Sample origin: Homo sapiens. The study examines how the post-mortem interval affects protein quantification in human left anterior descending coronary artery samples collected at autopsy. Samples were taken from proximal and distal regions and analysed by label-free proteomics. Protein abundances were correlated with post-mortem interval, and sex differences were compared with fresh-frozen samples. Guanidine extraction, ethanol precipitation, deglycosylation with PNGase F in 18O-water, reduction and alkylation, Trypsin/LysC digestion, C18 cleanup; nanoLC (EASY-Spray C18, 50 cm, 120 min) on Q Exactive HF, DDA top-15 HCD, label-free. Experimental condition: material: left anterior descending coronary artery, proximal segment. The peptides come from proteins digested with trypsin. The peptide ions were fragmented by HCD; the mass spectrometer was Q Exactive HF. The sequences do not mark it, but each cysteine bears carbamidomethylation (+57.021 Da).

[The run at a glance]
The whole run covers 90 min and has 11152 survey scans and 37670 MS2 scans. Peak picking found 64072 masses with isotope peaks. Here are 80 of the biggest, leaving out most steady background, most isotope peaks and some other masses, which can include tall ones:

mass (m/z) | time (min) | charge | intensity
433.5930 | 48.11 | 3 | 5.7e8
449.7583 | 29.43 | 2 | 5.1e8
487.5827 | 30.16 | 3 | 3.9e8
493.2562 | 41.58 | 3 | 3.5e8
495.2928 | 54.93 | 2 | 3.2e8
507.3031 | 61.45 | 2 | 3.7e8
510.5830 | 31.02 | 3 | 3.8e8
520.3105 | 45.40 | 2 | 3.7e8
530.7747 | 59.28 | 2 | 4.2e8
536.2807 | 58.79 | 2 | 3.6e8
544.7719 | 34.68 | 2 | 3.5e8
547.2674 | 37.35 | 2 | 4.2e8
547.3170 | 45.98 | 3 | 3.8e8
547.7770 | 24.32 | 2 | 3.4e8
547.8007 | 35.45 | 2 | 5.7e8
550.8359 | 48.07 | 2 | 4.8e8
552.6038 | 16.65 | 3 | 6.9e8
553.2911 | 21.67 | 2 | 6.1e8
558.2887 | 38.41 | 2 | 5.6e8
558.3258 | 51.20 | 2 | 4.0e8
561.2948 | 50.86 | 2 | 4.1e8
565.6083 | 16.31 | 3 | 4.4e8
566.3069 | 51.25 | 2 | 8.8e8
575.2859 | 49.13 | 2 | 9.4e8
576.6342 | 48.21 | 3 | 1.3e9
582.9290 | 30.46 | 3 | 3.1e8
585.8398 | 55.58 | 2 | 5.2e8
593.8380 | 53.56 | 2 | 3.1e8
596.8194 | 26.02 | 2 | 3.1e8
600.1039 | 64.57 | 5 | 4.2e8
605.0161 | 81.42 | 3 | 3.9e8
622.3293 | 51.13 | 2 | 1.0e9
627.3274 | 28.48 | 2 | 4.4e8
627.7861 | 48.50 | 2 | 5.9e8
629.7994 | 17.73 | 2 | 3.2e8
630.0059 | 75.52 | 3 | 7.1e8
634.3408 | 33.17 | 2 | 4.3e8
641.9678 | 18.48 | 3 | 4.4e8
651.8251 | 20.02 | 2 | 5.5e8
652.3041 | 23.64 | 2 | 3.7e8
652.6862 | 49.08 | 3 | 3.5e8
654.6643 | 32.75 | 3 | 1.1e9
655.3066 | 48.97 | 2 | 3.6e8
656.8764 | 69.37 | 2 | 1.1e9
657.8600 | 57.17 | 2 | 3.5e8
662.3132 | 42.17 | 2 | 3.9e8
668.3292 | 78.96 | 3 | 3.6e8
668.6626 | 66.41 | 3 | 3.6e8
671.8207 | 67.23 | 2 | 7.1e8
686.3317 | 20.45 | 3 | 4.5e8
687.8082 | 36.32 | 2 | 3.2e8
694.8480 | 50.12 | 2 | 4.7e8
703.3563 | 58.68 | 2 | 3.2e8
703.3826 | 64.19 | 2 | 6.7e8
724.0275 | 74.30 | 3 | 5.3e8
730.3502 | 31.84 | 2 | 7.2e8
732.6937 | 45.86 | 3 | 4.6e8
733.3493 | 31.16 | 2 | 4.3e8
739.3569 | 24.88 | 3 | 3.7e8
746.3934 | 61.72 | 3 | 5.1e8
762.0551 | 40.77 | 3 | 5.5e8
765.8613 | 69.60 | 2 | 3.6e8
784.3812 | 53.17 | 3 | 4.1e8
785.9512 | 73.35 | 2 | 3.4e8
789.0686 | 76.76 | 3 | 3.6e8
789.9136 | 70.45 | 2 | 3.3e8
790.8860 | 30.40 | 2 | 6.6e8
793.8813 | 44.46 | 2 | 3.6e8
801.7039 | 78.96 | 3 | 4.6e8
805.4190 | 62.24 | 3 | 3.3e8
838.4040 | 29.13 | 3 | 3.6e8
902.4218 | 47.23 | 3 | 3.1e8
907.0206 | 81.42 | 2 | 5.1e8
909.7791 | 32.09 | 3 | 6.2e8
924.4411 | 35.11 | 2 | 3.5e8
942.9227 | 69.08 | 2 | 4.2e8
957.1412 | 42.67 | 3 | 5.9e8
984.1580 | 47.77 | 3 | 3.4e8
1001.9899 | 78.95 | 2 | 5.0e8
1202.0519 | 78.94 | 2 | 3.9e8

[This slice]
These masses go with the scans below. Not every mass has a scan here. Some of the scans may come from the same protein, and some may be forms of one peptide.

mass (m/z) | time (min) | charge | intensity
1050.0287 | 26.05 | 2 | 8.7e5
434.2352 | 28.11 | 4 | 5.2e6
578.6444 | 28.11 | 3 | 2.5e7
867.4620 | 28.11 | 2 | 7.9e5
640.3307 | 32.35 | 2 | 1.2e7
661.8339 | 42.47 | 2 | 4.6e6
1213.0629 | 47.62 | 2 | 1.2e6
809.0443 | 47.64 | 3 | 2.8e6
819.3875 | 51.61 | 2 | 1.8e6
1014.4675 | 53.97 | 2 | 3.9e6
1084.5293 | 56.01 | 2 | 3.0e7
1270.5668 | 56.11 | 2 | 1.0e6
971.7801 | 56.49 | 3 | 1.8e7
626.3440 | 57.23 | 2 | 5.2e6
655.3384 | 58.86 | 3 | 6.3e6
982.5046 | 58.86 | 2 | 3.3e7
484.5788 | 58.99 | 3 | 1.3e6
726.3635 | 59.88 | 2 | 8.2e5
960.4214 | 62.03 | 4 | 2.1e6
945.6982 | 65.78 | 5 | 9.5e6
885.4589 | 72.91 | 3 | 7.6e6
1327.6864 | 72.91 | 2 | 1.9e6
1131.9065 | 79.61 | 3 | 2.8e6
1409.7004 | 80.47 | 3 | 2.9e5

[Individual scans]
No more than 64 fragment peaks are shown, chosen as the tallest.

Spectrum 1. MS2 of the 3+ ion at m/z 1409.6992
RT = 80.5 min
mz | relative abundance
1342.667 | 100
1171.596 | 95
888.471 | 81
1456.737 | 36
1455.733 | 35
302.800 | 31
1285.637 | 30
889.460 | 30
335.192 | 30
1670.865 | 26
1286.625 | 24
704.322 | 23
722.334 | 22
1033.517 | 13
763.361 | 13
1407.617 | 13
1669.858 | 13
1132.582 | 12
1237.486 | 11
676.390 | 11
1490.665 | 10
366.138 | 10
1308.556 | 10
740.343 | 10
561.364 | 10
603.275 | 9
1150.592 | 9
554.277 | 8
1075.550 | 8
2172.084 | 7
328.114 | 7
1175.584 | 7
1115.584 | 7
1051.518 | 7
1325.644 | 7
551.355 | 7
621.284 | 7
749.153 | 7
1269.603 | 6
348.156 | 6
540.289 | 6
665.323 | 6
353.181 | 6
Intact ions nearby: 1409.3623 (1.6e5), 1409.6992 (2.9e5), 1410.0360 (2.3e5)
Shortlist:
- STSVTYTPTIVPSSASAYVSEEEAVTLIGNPWPDDLLSTK selected as M+1	fairly confident, 90%
Ion assignments:
1342.667,y12
1171.596,y10
888.471,y8
1456.737,y13 M+1
1455.733,y13
1285.637,y11
335.192,y3
1670.865,y15 M+1
722.334,b7-H2O
1033.517,b10-H2O
1669.858,y15
1132.582,b11-H2O
676.390,y6
740.343,b7
561.364,y5
1150.592,b11
554.277,PDDLL internal
328.114,PDD internal
1051.518,b10
1325.644,y12-NH3
621.284,b6-H2O

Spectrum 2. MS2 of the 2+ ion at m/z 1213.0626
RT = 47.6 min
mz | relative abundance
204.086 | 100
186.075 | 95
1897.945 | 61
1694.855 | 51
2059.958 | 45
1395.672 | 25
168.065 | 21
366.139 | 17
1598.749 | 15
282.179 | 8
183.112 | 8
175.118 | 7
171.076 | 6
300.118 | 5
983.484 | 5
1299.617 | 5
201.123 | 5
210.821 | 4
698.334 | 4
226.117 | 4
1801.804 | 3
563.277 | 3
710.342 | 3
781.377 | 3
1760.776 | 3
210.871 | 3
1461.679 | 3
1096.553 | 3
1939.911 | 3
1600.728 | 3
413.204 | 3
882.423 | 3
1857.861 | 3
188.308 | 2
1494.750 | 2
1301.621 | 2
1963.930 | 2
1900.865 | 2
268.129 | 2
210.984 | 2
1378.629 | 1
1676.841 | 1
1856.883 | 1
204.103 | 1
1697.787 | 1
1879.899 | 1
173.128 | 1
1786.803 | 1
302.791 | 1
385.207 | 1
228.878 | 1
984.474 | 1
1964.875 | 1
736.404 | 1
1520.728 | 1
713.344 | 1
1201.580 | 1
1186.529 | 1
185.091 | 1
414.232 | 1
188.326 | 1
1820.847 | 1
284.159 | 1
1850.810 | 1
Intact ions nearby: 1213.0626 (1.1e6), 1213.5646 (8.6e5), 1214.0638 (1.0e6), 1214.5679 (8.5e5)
Shortlist:
- VTVPSDITTAFSSVDR + O-linked sugar of composition HexNAc2Hex2 (+730.264 Da) (site open)	fairly confident, 90%
Ion assignments:
204.086,ox HexNAc
186.075,ox HexNAc-H2O
1897.945,Y1
1694.855,Y0
1395.672,y13
168.065,ox HexNAc-2H2O
366.139,ox HexHexNAc
282.179,b3-H2O
183.112,b2-H2O
175.118,y1
300.118,PSD internal
983.484,y9
201.123,b2
698.334,y13++
563.277,y5
710.342,y6
781.377,y7
1096.553,y10
413.204,PSDI internal
882.423,y8
1494.750,y14
1378.629,y13-NH3
173.128,a2
385.207,TVPS internal
1520.728,b15
185.091,PS internal
284.159,VPS internal

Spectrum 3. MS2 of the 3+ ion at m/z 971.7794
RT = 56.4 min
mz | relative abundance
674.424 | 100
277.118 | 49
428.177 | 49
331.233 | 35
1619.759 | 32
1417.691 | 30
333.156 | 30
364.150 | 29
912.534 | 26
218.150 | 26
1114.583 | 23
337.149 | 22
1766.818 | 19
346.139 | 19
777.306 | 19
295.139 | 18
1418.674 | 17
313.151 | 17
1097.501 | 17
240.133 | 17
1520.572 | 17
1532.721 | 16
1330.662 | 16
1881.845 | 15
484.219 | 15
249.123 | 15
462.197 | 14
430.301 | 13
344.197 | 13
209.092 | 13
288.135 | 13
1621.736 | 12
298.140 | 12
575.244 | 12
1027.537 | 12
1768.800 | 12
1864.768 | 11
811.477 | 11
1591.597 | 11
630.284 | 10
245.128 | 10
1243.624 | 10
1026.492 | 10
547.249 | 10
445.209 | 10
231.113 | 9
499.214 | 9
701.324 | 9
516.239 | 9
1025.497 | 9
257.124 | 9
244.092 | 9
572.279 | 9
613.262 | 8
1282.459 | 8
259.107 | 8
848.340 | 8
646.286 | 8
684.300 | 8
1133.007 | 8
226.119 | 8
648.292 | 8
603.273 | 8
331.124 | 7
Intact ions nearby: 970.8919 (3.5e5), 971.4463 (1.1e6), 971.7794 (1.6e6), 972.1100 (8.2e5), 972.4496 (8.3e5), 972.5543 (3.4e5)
Shortlist:
- GQFESVAPSQN(deam)FSDSSESDTHPFVIAK selected as M+1	fairly confident, 85%
- GQFESVAPSQ(deam)NFSDSSESDTHPFVIAK selected as M+1	doubtful, 5%
Ion assignments for the first candidate:
674.424,y6
277.118,FE internal
428.177,PSQN(deam) internal
331.233,y3
1619.759,y15
1417.691,y13
333.156,b3
364.150,FES internal
912.534,y8
218.150,y2
1114.583,y10
1766.818,y16
346.139,FES-H2O internal
295.139,PSQ-H2O internal
313.151,PSQ internal
1097.501,y20++
1532.721,y14
1330.662,y12
1881.845,y17
249.123,FE-CO internal
462.197,b4
430.301,y4
344.197,PFV internal
575.244,PSQN(deam)F internal
1027.537,y9
811.477,y7
630.284,b6-H2O
245.128,PF internal
1243.624,y11
701.324,b7-H2O
244.092,QN(deam) internal
259.107,FE-H2O internal
1133.007,y21++
648.292,b6
331.124,SQN(deam) internal

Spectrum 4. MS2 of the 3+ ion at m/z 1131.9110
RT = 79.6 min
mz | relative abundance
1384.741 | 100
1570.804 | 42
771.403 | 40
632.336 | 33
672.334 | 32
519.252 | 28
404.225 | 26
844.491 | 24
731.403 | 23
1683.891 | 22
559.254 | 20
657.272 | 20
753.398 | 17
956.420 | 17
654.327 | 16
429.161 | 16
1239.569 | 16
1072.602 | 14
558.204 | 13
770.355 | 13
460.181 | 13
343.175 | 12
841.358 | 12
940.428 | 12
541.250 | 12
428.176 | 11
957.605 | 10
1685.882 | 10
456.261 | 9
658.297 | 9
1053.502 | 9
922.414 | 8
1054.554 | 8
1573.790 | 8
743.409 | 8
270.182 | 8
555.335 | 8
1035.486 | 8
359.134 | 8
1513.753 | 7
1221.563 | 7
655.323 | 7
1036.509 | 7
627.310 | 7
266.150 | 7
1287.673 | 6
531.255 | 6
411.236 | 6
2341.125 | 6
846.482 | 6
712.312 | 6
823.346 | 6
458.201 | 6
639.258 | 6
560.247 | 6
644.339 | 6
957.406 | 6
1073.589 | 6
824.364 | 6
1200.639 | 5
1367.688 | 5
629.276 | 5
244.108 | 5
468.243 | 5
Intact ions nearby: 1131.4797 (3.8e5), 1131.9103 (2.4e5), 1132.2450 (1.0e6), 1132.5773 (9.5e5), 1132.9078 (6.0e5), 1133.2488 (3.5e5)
Shortlist:
- TDWGVLVPSVPSEDEVLGEPSQDILVIDQTR	confident, 99%
Ion assignments:
1384.741,y12
1570.804,y14
771.403,b7
632.336,y5
672.334,b6
519.252,y4
404.225,y3
844.491,y7
731.403,y6
1683.891,y15
559.254,b5
657.272,PSEDEV internal
753.398,b7-H2O
654.327,b6-H2O
429.161,PSED internal
1072.602,y9
558.204,PSEDE internal
460.181,b4
343.175,WGV internal
428.176,PSQD internal
456.261,WGVL internal
1054.554,b10
743.409,a7
270.182,GVL internal
359.134,DWG internal
531.255,a5
458.201,DWGV internal
644.339,a6
1367.688,b13
244.108,WG internal
468.243,PSVPS internal

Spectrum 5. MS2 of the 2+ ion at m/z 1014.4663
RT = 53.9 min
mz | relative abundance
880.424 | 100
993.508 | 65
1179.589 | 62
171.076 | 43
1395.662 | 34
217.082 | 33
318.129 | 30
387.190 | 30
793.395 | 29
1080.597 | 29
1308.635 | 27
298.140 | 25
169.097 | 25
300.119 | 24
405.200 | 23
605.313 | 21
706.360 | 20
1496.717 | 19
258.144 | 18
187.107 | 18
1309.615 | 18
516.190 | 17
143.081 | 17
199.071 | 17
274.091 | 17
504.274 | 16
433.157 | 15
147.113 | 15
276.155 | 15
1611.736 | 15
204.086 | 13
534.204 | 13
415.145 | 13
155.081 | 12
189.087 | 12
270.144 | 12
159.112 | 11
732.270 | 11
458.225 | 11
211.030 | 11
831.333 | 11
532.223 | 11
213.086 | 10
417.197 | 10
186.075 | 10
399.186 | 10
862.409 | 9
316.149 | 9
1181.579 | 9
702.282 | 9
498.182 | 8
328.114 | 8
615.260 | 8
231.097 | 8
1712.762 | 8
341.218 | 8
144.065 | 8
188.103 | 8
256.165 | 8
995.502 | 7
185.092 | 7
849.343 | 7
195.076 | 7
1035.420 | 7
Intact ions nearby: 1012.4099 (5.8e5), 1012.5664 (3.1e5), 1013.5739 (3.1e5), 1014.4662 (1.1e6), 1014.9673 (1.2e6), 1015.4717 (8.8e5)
Shortlist:
- VSETDTSEWISSTTVEEK	confident, 99%
Ion assignments:
880.424,y8
993.508,y9
1179.589,y10
171.076,TS-H2O internal
1395.662,y12
217.082,SE internal
318.129,SET internal
387.190,y3-H2O
793.395,y7
1308.635,y11
298.140,b3-H2O
169.097,b2-H2O
300.119,SET-H2O internal
405.200,y3
605.313,y5
706.360,y6
1496.717,y13
258.144,y2-H2O
187.107,b2
199.071,SE-H2O internal
433.157,SETD internal
147.113,y1
276.155,y2
1611.736,y14
189.087,TS internal
159.112,a2
831.333,b8-H2O
532.223,b5
213.086,ET-H2O internal
417.197,b4
399.186,b4-H2O
862.409,y8-H2O
316.149,b3
615.260,b6-H2O
231.097,ET internal
849.343,b8
1035.420,b9

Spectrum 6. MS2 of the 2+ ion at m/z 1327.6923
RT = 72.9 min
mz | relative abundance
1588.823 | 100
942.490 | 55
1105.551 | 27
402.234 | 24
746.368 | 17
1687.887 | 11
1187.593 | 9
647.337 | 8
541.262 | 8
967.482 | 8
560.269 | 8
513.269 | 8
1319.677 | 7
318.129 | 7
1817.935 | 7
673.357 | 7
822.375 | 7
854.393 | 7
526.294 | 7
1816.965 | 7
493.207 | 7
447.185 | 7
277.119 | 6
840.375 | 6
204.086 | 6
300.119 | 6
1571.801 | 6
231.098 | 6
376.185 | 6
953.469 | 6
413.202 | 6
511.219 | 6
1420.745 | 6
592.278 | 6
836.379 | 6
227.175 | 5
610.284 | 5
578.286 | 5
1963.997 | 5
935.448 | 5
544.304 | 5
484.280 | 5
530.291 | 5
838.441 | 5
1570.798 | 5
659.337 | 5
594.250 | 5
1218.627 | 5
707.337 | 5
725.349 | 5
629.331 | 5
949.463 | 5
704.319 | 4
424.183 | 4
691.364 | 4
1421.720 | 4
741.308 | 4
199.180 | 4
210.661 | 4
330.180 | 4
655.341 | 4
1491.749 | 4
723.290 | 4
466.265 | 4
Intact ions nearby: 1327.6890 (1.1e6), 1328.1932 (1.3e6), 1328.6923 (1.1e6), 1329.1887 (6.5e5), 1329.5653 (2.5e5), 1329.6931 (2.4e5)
Shortlist:
- IITESFFEVPATTIYPVSEQPSAK	fairly confident, 90%
Ion assignments:
1588.823,y15
942.490,y9
1105.551,y10
402.234,y4
746.368,y7
1687.887,y16
647.337,PATTIY internal
541.262,PVSEQ internal
967.482,b8
513.269,y5-NH3
1319.677,y12
318.129,TES internal
673.357,b6-H2O
526.294,b5-H2O
1816.965,y17
277.119,FE internal
300.119,TES-H2O internal
1571.801,y15-NH3
231.098,TE internal
376.185,FEV internal
413.202,PVSE internal
511.219,ESFF internal
1420.745,y13
227.175,b2
1963.997,y18
544.304,b5
484.280,PATTI internal
530.291,y5
838.441,b7
1570.798,y15-H2O
659.337,y6
1218.627,y11
949.463,b8-H2O
424.183,FFE internal
691.364,b6
199.180,a2
1491.749,y14

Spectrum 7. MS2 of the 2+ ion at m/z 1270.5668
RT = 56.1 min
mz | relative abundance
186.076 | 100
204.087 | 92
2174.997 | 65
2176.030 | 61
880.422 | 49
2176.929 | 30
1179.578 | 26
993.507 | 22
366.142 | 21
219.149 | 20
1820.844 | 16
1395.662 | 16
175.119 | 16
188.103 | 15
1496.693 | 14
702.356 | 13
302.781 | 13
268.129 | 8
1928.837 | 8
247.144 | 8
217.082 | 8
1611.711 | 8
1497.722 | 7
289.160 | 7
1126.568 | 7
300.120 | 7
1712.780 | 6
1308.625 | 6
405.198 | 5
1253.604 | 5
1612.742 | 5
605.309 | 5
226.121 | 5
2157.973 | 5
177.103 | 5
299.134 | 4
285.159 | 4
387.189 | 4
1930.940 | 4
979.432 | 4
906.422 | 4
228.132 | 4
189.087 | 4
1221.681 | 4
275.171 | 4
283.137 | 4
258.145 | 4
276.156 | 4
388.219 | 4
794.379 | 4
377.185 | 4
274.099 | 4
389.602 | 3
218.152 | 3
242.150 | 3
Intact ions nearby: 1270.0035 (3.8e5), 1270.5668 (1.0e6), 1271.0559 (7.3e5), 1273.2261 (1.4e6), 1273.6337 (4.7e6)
Shortlist:
- FVSETDTSEWISSTTVEEK plus O-linked sugar of composition HexNAc1Hex1 (+365.132 Da), site not determined	fairly confident, 90%
Ion assignments:
186.076,ox HexNAc-H2O
204.087,ox HexNAc
2174.997,Y0
880.422,y8
1179.578,y10
993.507,y9
366.142,ox HexHexNAc
219.149,a2
1395.662,y12
1496.693,y13
1928.837,y17
247.144,b2
217.082,SE internal
1611.711,y14
1712.780,y15
1308.625,y11
405.198,y3
605.309,y5
387.189,y3-H2O
189.087,TS internal
258.145,y2-H2O
276.156,y2

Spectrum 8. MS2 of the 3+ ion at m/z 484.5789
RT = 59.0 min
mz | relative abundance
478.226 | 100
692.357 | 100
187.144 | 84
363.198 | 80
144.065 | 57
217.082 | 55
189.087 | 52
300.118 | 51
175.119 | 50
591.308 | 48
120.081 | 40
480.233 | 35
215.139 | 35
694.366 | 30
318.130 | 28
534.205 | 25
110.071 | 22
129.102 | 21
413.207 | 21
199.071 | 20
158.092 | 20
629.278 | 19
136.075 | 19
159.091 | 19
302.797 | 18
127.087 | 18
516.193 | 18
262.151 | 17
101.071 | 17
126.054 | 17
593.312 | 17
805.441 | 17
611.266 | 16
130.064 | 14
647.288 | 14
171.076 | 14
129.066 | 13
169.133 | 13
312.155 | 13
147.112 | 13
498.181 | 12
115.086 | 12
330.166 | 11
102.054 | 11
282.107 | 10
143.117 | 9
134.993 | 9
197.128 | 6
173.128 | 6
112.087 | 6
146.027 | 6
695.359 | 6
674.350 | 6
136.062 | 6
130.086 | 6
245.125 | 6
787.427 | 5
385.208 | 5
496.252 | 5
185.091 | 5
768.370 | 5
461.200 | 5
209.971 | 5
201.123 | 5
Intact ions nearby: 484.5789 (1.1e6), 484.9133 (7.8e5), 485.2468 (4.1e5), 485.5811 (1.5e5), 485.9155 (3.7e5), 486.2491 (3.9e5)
Shortlist:
- N(deam)TTDTLITLDTSR	confident, 98%
Ion assignments:
478.226,y4
692.357,y6
187.144,TL-CO internal
363.198,y3
217.082,b2
189.087,a2
300.118,b3-H2O
175.119,y1
591.308,y5
215.139,TL internal
318.130,b3
534.205,b5
199.071,b2-H2O
158.092,y1-NH3
629.278,b6-H2O
516.193,b5-H2O
262.151,y2
805.441,y7
647.288,b6
312.155,DTL-H2O internal
330.166,DTL internal
197.128,TL-H2O internal
112.087,imm. R-NH3
674.350,y6-H2O
245.125,y2-NH3
787.427,y7-H2O
461.200,y4-NH3

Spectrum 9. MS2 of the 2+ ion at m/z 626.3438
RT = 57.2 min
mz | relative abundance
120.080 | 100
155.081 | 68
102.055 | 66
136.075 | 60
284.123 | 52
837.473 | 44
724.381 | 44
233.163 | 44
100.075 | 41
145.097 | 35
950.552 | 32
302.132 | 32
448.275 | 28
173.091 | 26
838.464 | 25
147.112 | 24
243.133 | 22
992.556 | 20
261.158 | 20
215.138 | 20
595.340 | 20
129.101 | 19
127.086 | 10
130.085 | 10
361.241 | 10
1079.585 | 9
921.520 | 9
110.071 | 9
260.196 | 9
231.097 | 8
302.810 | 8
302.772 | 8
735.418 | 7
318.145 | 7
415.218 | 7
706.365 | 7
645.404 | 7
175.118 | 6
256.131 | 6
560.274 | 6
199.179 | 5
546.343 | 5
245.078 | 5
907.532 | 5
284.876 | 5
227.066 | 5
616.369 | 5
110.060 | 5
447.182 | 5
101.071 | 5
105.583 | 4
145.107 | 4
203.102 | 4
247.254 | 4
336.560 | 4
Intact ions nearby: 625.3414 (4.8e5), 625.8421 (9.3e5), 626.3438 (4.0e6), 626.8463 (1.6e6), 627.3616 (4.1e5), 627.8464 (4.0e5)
Shortlist:
- ATELIEFSTIK	confident, 99%
Ion assignments:
120.080,imm. F
155.081,b2-H2O
102.055,imm. E
284.123,b3-H2O
837.473,y7
724.381,y6
145.097,a2
950.552,y8
302.132,b3
448.275,y4
173.091,b2
147.112,y1
243.133,EL internal
215.138,TI internal
595.340,y5
129.101,y1-H2O
130.085,y1-NH3
361.241,y3
1079.585,y9
260.196,y2
231.097,TE internal
415.218,b4
706.365,y6-H2O
203.102,TE-CO internal

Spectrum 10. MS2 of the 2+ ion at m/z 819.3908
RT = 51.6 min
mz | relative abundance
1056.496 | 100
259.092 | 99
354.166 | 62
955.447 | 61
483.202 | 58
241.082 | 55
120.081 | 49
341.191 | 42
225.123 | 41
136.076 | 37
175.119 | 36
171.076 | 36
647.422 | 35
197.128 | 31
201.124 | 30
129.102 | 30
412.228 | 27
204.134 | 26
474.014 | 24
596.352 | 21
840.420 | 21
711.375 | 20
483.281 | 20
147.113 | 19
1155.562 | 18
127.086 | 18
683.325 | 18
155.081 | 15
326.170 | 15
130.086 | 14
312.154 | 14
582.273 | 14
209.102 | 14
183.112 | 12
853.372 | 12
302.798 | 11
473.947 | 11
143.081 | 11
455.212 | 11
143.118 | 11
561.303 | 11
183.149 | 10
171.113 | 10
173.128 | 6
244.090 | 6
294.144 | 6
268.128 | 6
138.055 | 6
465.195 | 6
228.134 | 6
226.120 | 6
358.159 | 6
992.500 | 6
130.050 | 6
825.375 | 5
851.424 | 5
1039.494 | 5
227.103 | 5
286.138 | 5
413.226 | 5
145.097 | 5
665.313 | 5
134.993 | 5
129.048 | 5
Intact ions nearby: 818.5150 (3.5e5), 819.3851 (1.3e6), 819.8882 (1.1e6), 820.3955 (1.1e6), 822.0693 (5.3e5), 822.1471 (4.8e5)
Shortlist:
- (pyro)-QLEEVTDEDIAAHGK	fairly confident, 90%
Ion assignments:
1056.496,y10
259.092,EE internal
354.166,b3
955.447,y9
483.202,b4
241.082,EE-H2O internal
341.191,y3
225.123,b2
197.128,a2
201.124,VT internal
129.102,y1-H2O
412.228,y4
204.134,y2
596.352,y6
840.420,y8
711.375,y7
147.113,y1
1155.562,y11
683.325,b6
326.170,a3
130.086,y1-NH3
582.273,b5
209.102,AH internal
183.112,VT-H2O internal
143.081,AA internal
455.212,a4
173.128,VT-CO internal
465.195,b4-H2O
358.159,EEV internal
665.313,b6-H2O

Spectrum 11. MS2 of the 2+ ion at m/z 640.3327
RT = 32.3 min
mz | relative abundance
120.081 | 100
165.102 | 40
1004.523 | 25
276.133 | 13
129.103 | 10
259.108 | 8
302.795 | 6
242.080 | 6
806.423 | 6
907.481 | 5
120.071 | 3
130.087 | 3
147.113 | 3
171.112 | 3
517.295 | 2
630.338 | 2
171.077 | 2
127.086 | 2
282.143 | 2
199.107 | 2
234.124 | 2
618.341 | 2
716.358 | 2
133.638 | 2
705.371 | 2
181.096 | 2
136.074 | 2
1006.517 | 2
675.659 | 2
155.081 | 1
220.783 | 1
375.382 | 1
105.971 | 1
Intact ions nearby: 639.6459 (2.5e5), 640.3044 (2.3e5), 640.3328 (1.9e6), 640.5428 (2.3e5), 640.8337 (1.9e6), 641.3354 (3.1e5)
Shortlist:
- FQPTTSTGIAEK	confident, 99%
Ion assignments:
120.081,imm. F
1004.523,b10
276.133,b2
129.103,y1-H2O
259.108,b2-NH3
806.423,y8
907.481,y9
130.087,y1-NH3
147.113,y1
171.112,GI internal
517.295,y5
199.107,PT internal
618.341,y6
705.371,y7
181.096,PT-H2O internal

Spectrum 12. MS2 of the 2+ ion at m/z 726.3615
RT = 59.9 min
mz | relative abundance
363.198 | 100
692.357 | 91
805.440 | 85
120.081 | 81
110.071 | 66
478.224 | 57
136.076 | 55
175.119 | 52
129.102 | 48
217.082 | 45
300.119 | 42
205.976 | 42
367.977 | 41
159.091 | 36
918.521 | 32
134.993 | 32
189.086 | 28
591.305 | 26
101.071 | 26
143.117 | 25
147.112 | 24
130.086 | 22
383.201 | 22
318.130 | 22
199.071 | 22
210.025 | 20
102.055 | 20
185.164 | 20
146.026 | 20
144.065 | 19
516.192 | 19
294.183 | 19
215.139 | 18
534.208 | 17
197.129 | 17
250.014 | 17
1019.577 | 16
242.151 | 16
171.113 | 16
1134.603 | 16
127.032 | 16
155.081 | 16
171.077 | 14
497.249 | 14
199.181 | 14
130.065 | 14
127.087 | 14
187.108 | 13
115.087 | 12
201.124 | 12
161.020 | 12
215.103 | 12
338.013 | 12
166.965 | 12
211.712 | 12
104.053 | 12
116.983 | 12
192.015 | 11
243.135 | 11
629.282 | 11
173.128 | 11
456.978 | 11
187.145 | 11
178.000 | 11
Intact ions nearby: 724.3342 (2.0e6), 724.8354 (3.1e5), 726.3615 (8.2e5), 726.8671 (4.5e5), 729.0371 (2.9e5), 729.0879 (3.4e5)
Same neutral mass as scan 8, in a different charge state. Shared peaks include that scan's b3, b5, y1, y3, y4, y5, y6 and y7.
Shortlist:
- N(deam)TTDTLITLDTSR	confident, 98%
Ion assignments:
363.198,y3
692.357,y6
805.440,y7
478.224,y4
175.119,y1
217.082,b2
300.119,b3-H2O
918.521,y8
189.086,a2
591.305,y5
318.130,b3
199.071,b2-H2O
516.192,b5-H2O
215.139,TL internal
534.208,b5
197.129,TL-H2O internal
1019.577,y9
1134.603,y10
629.282,b6-H2O
187.145,TL-CO internal

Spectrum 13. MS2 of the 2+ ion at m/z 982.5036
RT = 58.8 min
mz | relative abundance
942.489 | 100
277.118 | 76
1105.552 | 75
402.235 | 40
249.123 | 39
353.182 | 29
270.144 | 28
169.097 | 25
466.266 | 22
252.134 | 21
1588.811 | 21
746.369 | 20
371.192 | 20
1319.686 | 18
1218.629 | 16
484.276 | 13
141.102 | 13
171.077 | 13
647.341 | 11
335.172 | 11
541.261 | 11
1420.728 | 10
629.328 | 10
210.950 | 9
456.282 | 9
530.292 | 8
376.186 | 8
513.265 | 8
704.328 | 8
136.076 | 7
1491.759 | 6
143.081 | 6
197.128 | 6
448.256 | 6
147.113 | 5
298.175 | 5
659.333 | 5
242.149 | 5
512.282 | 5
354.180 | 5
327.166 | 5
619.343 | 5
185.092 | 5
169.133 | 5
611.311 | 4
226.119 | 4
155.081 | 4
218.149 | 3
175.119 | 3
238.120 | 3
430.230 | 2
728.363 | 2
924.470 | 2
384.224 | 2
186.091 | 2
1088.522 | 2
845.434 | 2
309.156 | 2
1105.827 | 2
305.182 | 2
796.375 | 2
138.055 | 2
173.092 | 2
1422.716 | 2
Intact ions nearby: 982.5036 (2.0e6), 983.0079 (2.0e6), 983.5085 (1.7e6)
Relative to scan 6, this peptide measures about 690.38 Da lighter. The peaks in common include scan 6's y5, y6, y9, y10, y12, y13, y14 and y15.
Shortlist:
- FEVPATTIYPVSEQPSAK	confident, 99%
Ion assignments:
942.489,y9
277.118,b2
1105.552,y10
402.235,y4
249.123,a2
270.144,PAT internal
169.097,PA internal
252.134,PAT-H2O internal
1588.811,y15
746.369,b7
371.192,PATT internal
1319.686,y12
1218.629,b11
484.276,PATTI internal
141.102,PA-CO internal
647.341,PATTIY internal
541.261,PVSEQ internal
1420.728,y13
530.292,y5
376.186,b3
513.265,y5-NH3
136.076,imm. Y
1491.759,y14
197.128,VP internal
147.113,y1
659.333,y6
512.282,y5-H2O
185.092,PS internal
169.133,VP-CO internal
226.119,QP internal
155.081,AT-H2O internal
218.149,y2
728.363,b7-H2O
924.470,y9-H2O
384.224,y4-H2O
1088.522,y10-NH3
845.434,y8
305.182,y3
173.092,AT internal

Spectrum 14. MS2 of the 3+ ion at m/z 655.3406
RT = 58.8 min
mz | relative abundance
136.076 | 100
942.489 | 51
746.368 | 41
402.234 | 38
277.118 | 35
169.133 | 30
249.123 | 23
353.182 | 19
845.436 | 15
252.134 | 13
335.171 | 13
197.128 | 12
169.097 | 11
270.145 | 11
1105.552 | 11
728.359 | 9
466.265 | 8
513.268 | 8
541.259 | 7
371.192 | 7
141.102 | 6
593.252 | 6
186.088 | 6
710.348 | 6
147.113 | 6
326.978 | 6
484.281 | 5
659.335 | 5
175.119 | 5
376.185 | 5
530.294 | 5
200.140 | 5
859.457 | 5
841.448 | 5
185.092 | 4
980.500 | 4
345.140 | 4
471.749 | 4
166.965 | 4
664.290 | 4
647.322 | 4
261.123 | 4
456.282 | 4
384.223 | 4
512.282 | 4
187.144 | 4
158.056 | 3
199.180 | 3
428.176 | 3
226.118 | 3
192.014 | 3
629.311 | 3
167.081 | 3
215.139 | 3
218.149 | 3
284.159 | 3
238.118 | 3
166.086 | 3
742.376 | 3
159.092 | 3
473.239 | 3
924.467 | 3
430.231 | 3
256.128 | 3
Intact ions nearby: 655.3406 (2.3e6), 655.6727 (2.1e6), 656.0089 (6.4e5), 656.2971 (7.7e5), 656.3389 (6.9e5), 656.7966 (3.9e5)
Same neutral mass as scan 13, in a different charge state and at about the same time. Recurring here: scan 13's y1, y2, y4, y5, y6, y8, y9 and y10.
Shortlist:
- FEVPATTIYPVSEQPSAK	confident, 99%
Ion assignments:
136.076,imm. Y
942.489,y9
746.368,b7
402.234,y4
277.118,b2
169.133,VP-CO internal
249.123,a2
845.436,y8
252.134,PAT-H2O internal
197.128,VP internal
169.097,PA internal
270.145,PAT internal
1105.552,y10
728.359,b7-H2O
513.268,y5-NH3
541.259,PVSEQ internal
371.192,PATT internal
141.102,PA-CO internal
147.113,y1
659.335,y6
376.185,b3
530.294,y5
200.140,y2-H2O
859.457,b8
841.448,b8-H2O
185.092,PS internal
345.140,SEQ internal
471.749,y9++
261.123,YP internal
384.223,y4-H2O
512.282,y5-H2O
187.144,TI-CO internal
226.118,QP internal
167.081,PS-H2O internal
215.139,TI internal
218.149,y2
284.159,PVS internal
238.118,PSA-H2O internal
473.239,b4
256.128,PSA internal

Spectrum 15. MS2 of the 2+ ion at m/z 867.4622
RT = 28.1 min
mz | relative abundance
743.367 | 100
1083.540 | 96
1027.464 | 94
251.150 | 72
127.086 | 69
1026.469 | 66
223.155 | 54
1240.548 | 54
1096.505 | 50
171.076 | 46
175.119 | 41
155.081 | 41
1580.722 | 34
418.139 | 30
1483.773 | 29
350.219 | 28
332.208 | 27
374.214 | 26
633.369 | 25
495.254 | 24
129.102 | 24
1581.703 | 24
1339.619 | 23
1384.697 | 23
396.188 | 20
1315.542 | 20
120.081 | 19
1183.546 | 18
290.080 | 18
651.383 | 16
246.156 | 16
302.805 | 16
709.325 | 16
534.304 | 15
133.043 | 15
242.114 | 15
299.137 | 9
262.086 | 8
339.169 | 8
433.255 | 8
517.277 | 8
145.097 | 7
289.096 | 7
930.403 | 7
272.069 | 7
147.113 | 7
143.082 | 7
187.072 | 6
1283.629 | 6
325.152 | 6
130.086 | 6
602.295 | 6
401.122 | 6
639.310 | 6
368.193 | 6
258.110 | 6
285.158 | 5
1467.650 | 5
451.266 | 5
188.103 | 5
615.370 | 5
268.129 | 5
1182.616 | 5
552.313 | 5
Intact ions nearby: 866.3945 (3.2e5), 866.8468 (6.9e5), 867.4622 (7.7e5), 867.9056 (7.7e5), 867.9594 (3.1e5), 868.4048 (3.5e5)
Shortlist:
- HLVTTVPKDPEAAEAR	confident, 99%
Ion assignments:
743.367,y7
1083.540,y10
251.150,b2
223.155,a2
175.119,y1
1483.773,y14
350.219,b3
332.208,b3-H2O
633.369,b6-H2O
1384.697,y13
651.383,b6
246.156,y2
534.304,b5-H2O
433.255,b4-H2O
517.277,y5
451.266,b4
1182.616,y11
552.313,b5

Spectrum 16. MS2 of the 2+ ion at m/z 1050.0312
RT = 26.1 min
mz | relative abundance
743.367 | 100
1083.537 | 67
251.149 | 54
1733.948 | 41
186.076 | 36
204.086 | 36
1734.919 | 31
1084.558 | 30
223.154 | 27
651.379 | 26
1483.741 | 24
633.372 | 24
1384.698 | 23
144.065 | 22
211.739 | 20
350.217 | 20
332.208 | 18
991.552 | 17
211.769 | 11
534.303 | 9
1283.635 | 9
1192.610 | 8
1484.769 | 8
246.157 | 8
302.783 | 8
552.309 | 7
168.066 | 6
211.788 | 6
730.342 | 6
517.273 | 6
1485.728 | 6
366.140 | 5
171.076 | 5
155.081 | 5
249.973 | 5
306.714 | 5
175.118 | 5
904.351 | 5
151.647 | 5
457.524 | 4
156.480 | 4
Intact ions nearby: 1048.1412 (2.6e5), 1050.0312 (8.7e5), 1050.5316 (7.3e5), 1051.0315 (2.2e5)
Shortlist: unassigned

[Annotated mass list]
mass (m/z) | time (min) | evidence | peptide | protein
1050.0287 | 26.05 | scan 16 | not assigned | -
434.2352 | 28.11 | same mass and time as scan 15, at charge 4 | HLVTTVPKDPEAAEAR | VCAN
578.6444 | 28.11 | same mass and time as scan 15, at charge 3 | HLVTTVPKDPEAAEAR | VCAN
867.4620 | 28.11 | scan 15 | HLVTTVPKDPEAAEAR | VCAN
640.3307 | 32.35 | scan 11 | FQPTTSTGIAEK | VCAN
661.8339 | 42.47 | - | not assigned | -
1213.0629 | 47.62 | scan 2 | VTVPSDITTAFSSVDR + O-linked sugar of composition HexNAc2Hex2 (+730.264 Da) (site open) | VCAN
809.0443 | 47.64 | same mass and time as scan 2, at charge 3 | VTVPSDITTAFSSVDR plus O-linked sugar of composition HexNAc2Hex2 (+730.264 Da), site not determined | VCAN
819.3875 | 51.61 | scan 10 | (pyro)-QLEEVTDEDIAAHGK | VCAN
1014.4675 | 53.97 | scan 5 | VSETDTSEWISSTTVEEK | VCAN
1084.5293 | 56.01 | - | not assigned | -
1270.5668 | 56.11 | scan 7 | FVSETDTSEWISSTTVEEK, carrying O-linked sugar of composition HexNAc1Hex1 (+365.132 Da) at an undetermined site | VCAN
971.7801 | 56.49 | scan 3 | GQFESVAPSQN(deam)FSDSSESDTHPFVIAK selected as M+1 | VCAN
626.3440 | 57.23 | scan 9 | ATELIEFSTIK | VCAN
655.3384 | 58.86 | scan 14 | FEVPATTIYPVSEQPSAK | VCAN
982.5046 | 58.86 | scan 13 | FEVPATTIYPVSEQPSAK | VCAN
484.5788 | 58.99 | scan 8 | N(deam)TTDTLITLDTSR | VCAN
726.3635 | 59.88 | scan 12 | N(deam)TTDTLITLDTSR | VCAN
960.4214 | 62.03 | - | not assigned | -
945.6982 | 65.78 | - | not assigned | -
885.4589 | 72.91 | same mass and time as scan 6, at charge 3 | IITESFFEVPATTIYPVSEQPSAK | VCAN
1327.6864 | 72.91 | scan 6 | IITESFFEVPATTIYPVSEQPSAK | VCAN
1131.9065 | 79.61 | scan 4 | TDWGVLVPSVPSEDEVLGEPSQDILVIDQTR | VCAN
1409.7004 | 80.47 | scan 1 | STSVTYTPTIVPSSASAYVSEEEAVTLIGNPWPDDLLSTK selected as M+1 | VCAN

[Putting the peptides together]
- Scans 1, 2, 3, 4, 5, 6, 7, 8, 9, 10, 11, 12, 13, 14 and 15: 13 peptides of Versican core protein (VCAN, P13611). These scans cover residues 864-878, 883-894, 981-1011, 1190-1216, 1415-1430, 1432-1458, 1577-1616, 1663-1699 and 1705-1723 of its 3396 residues.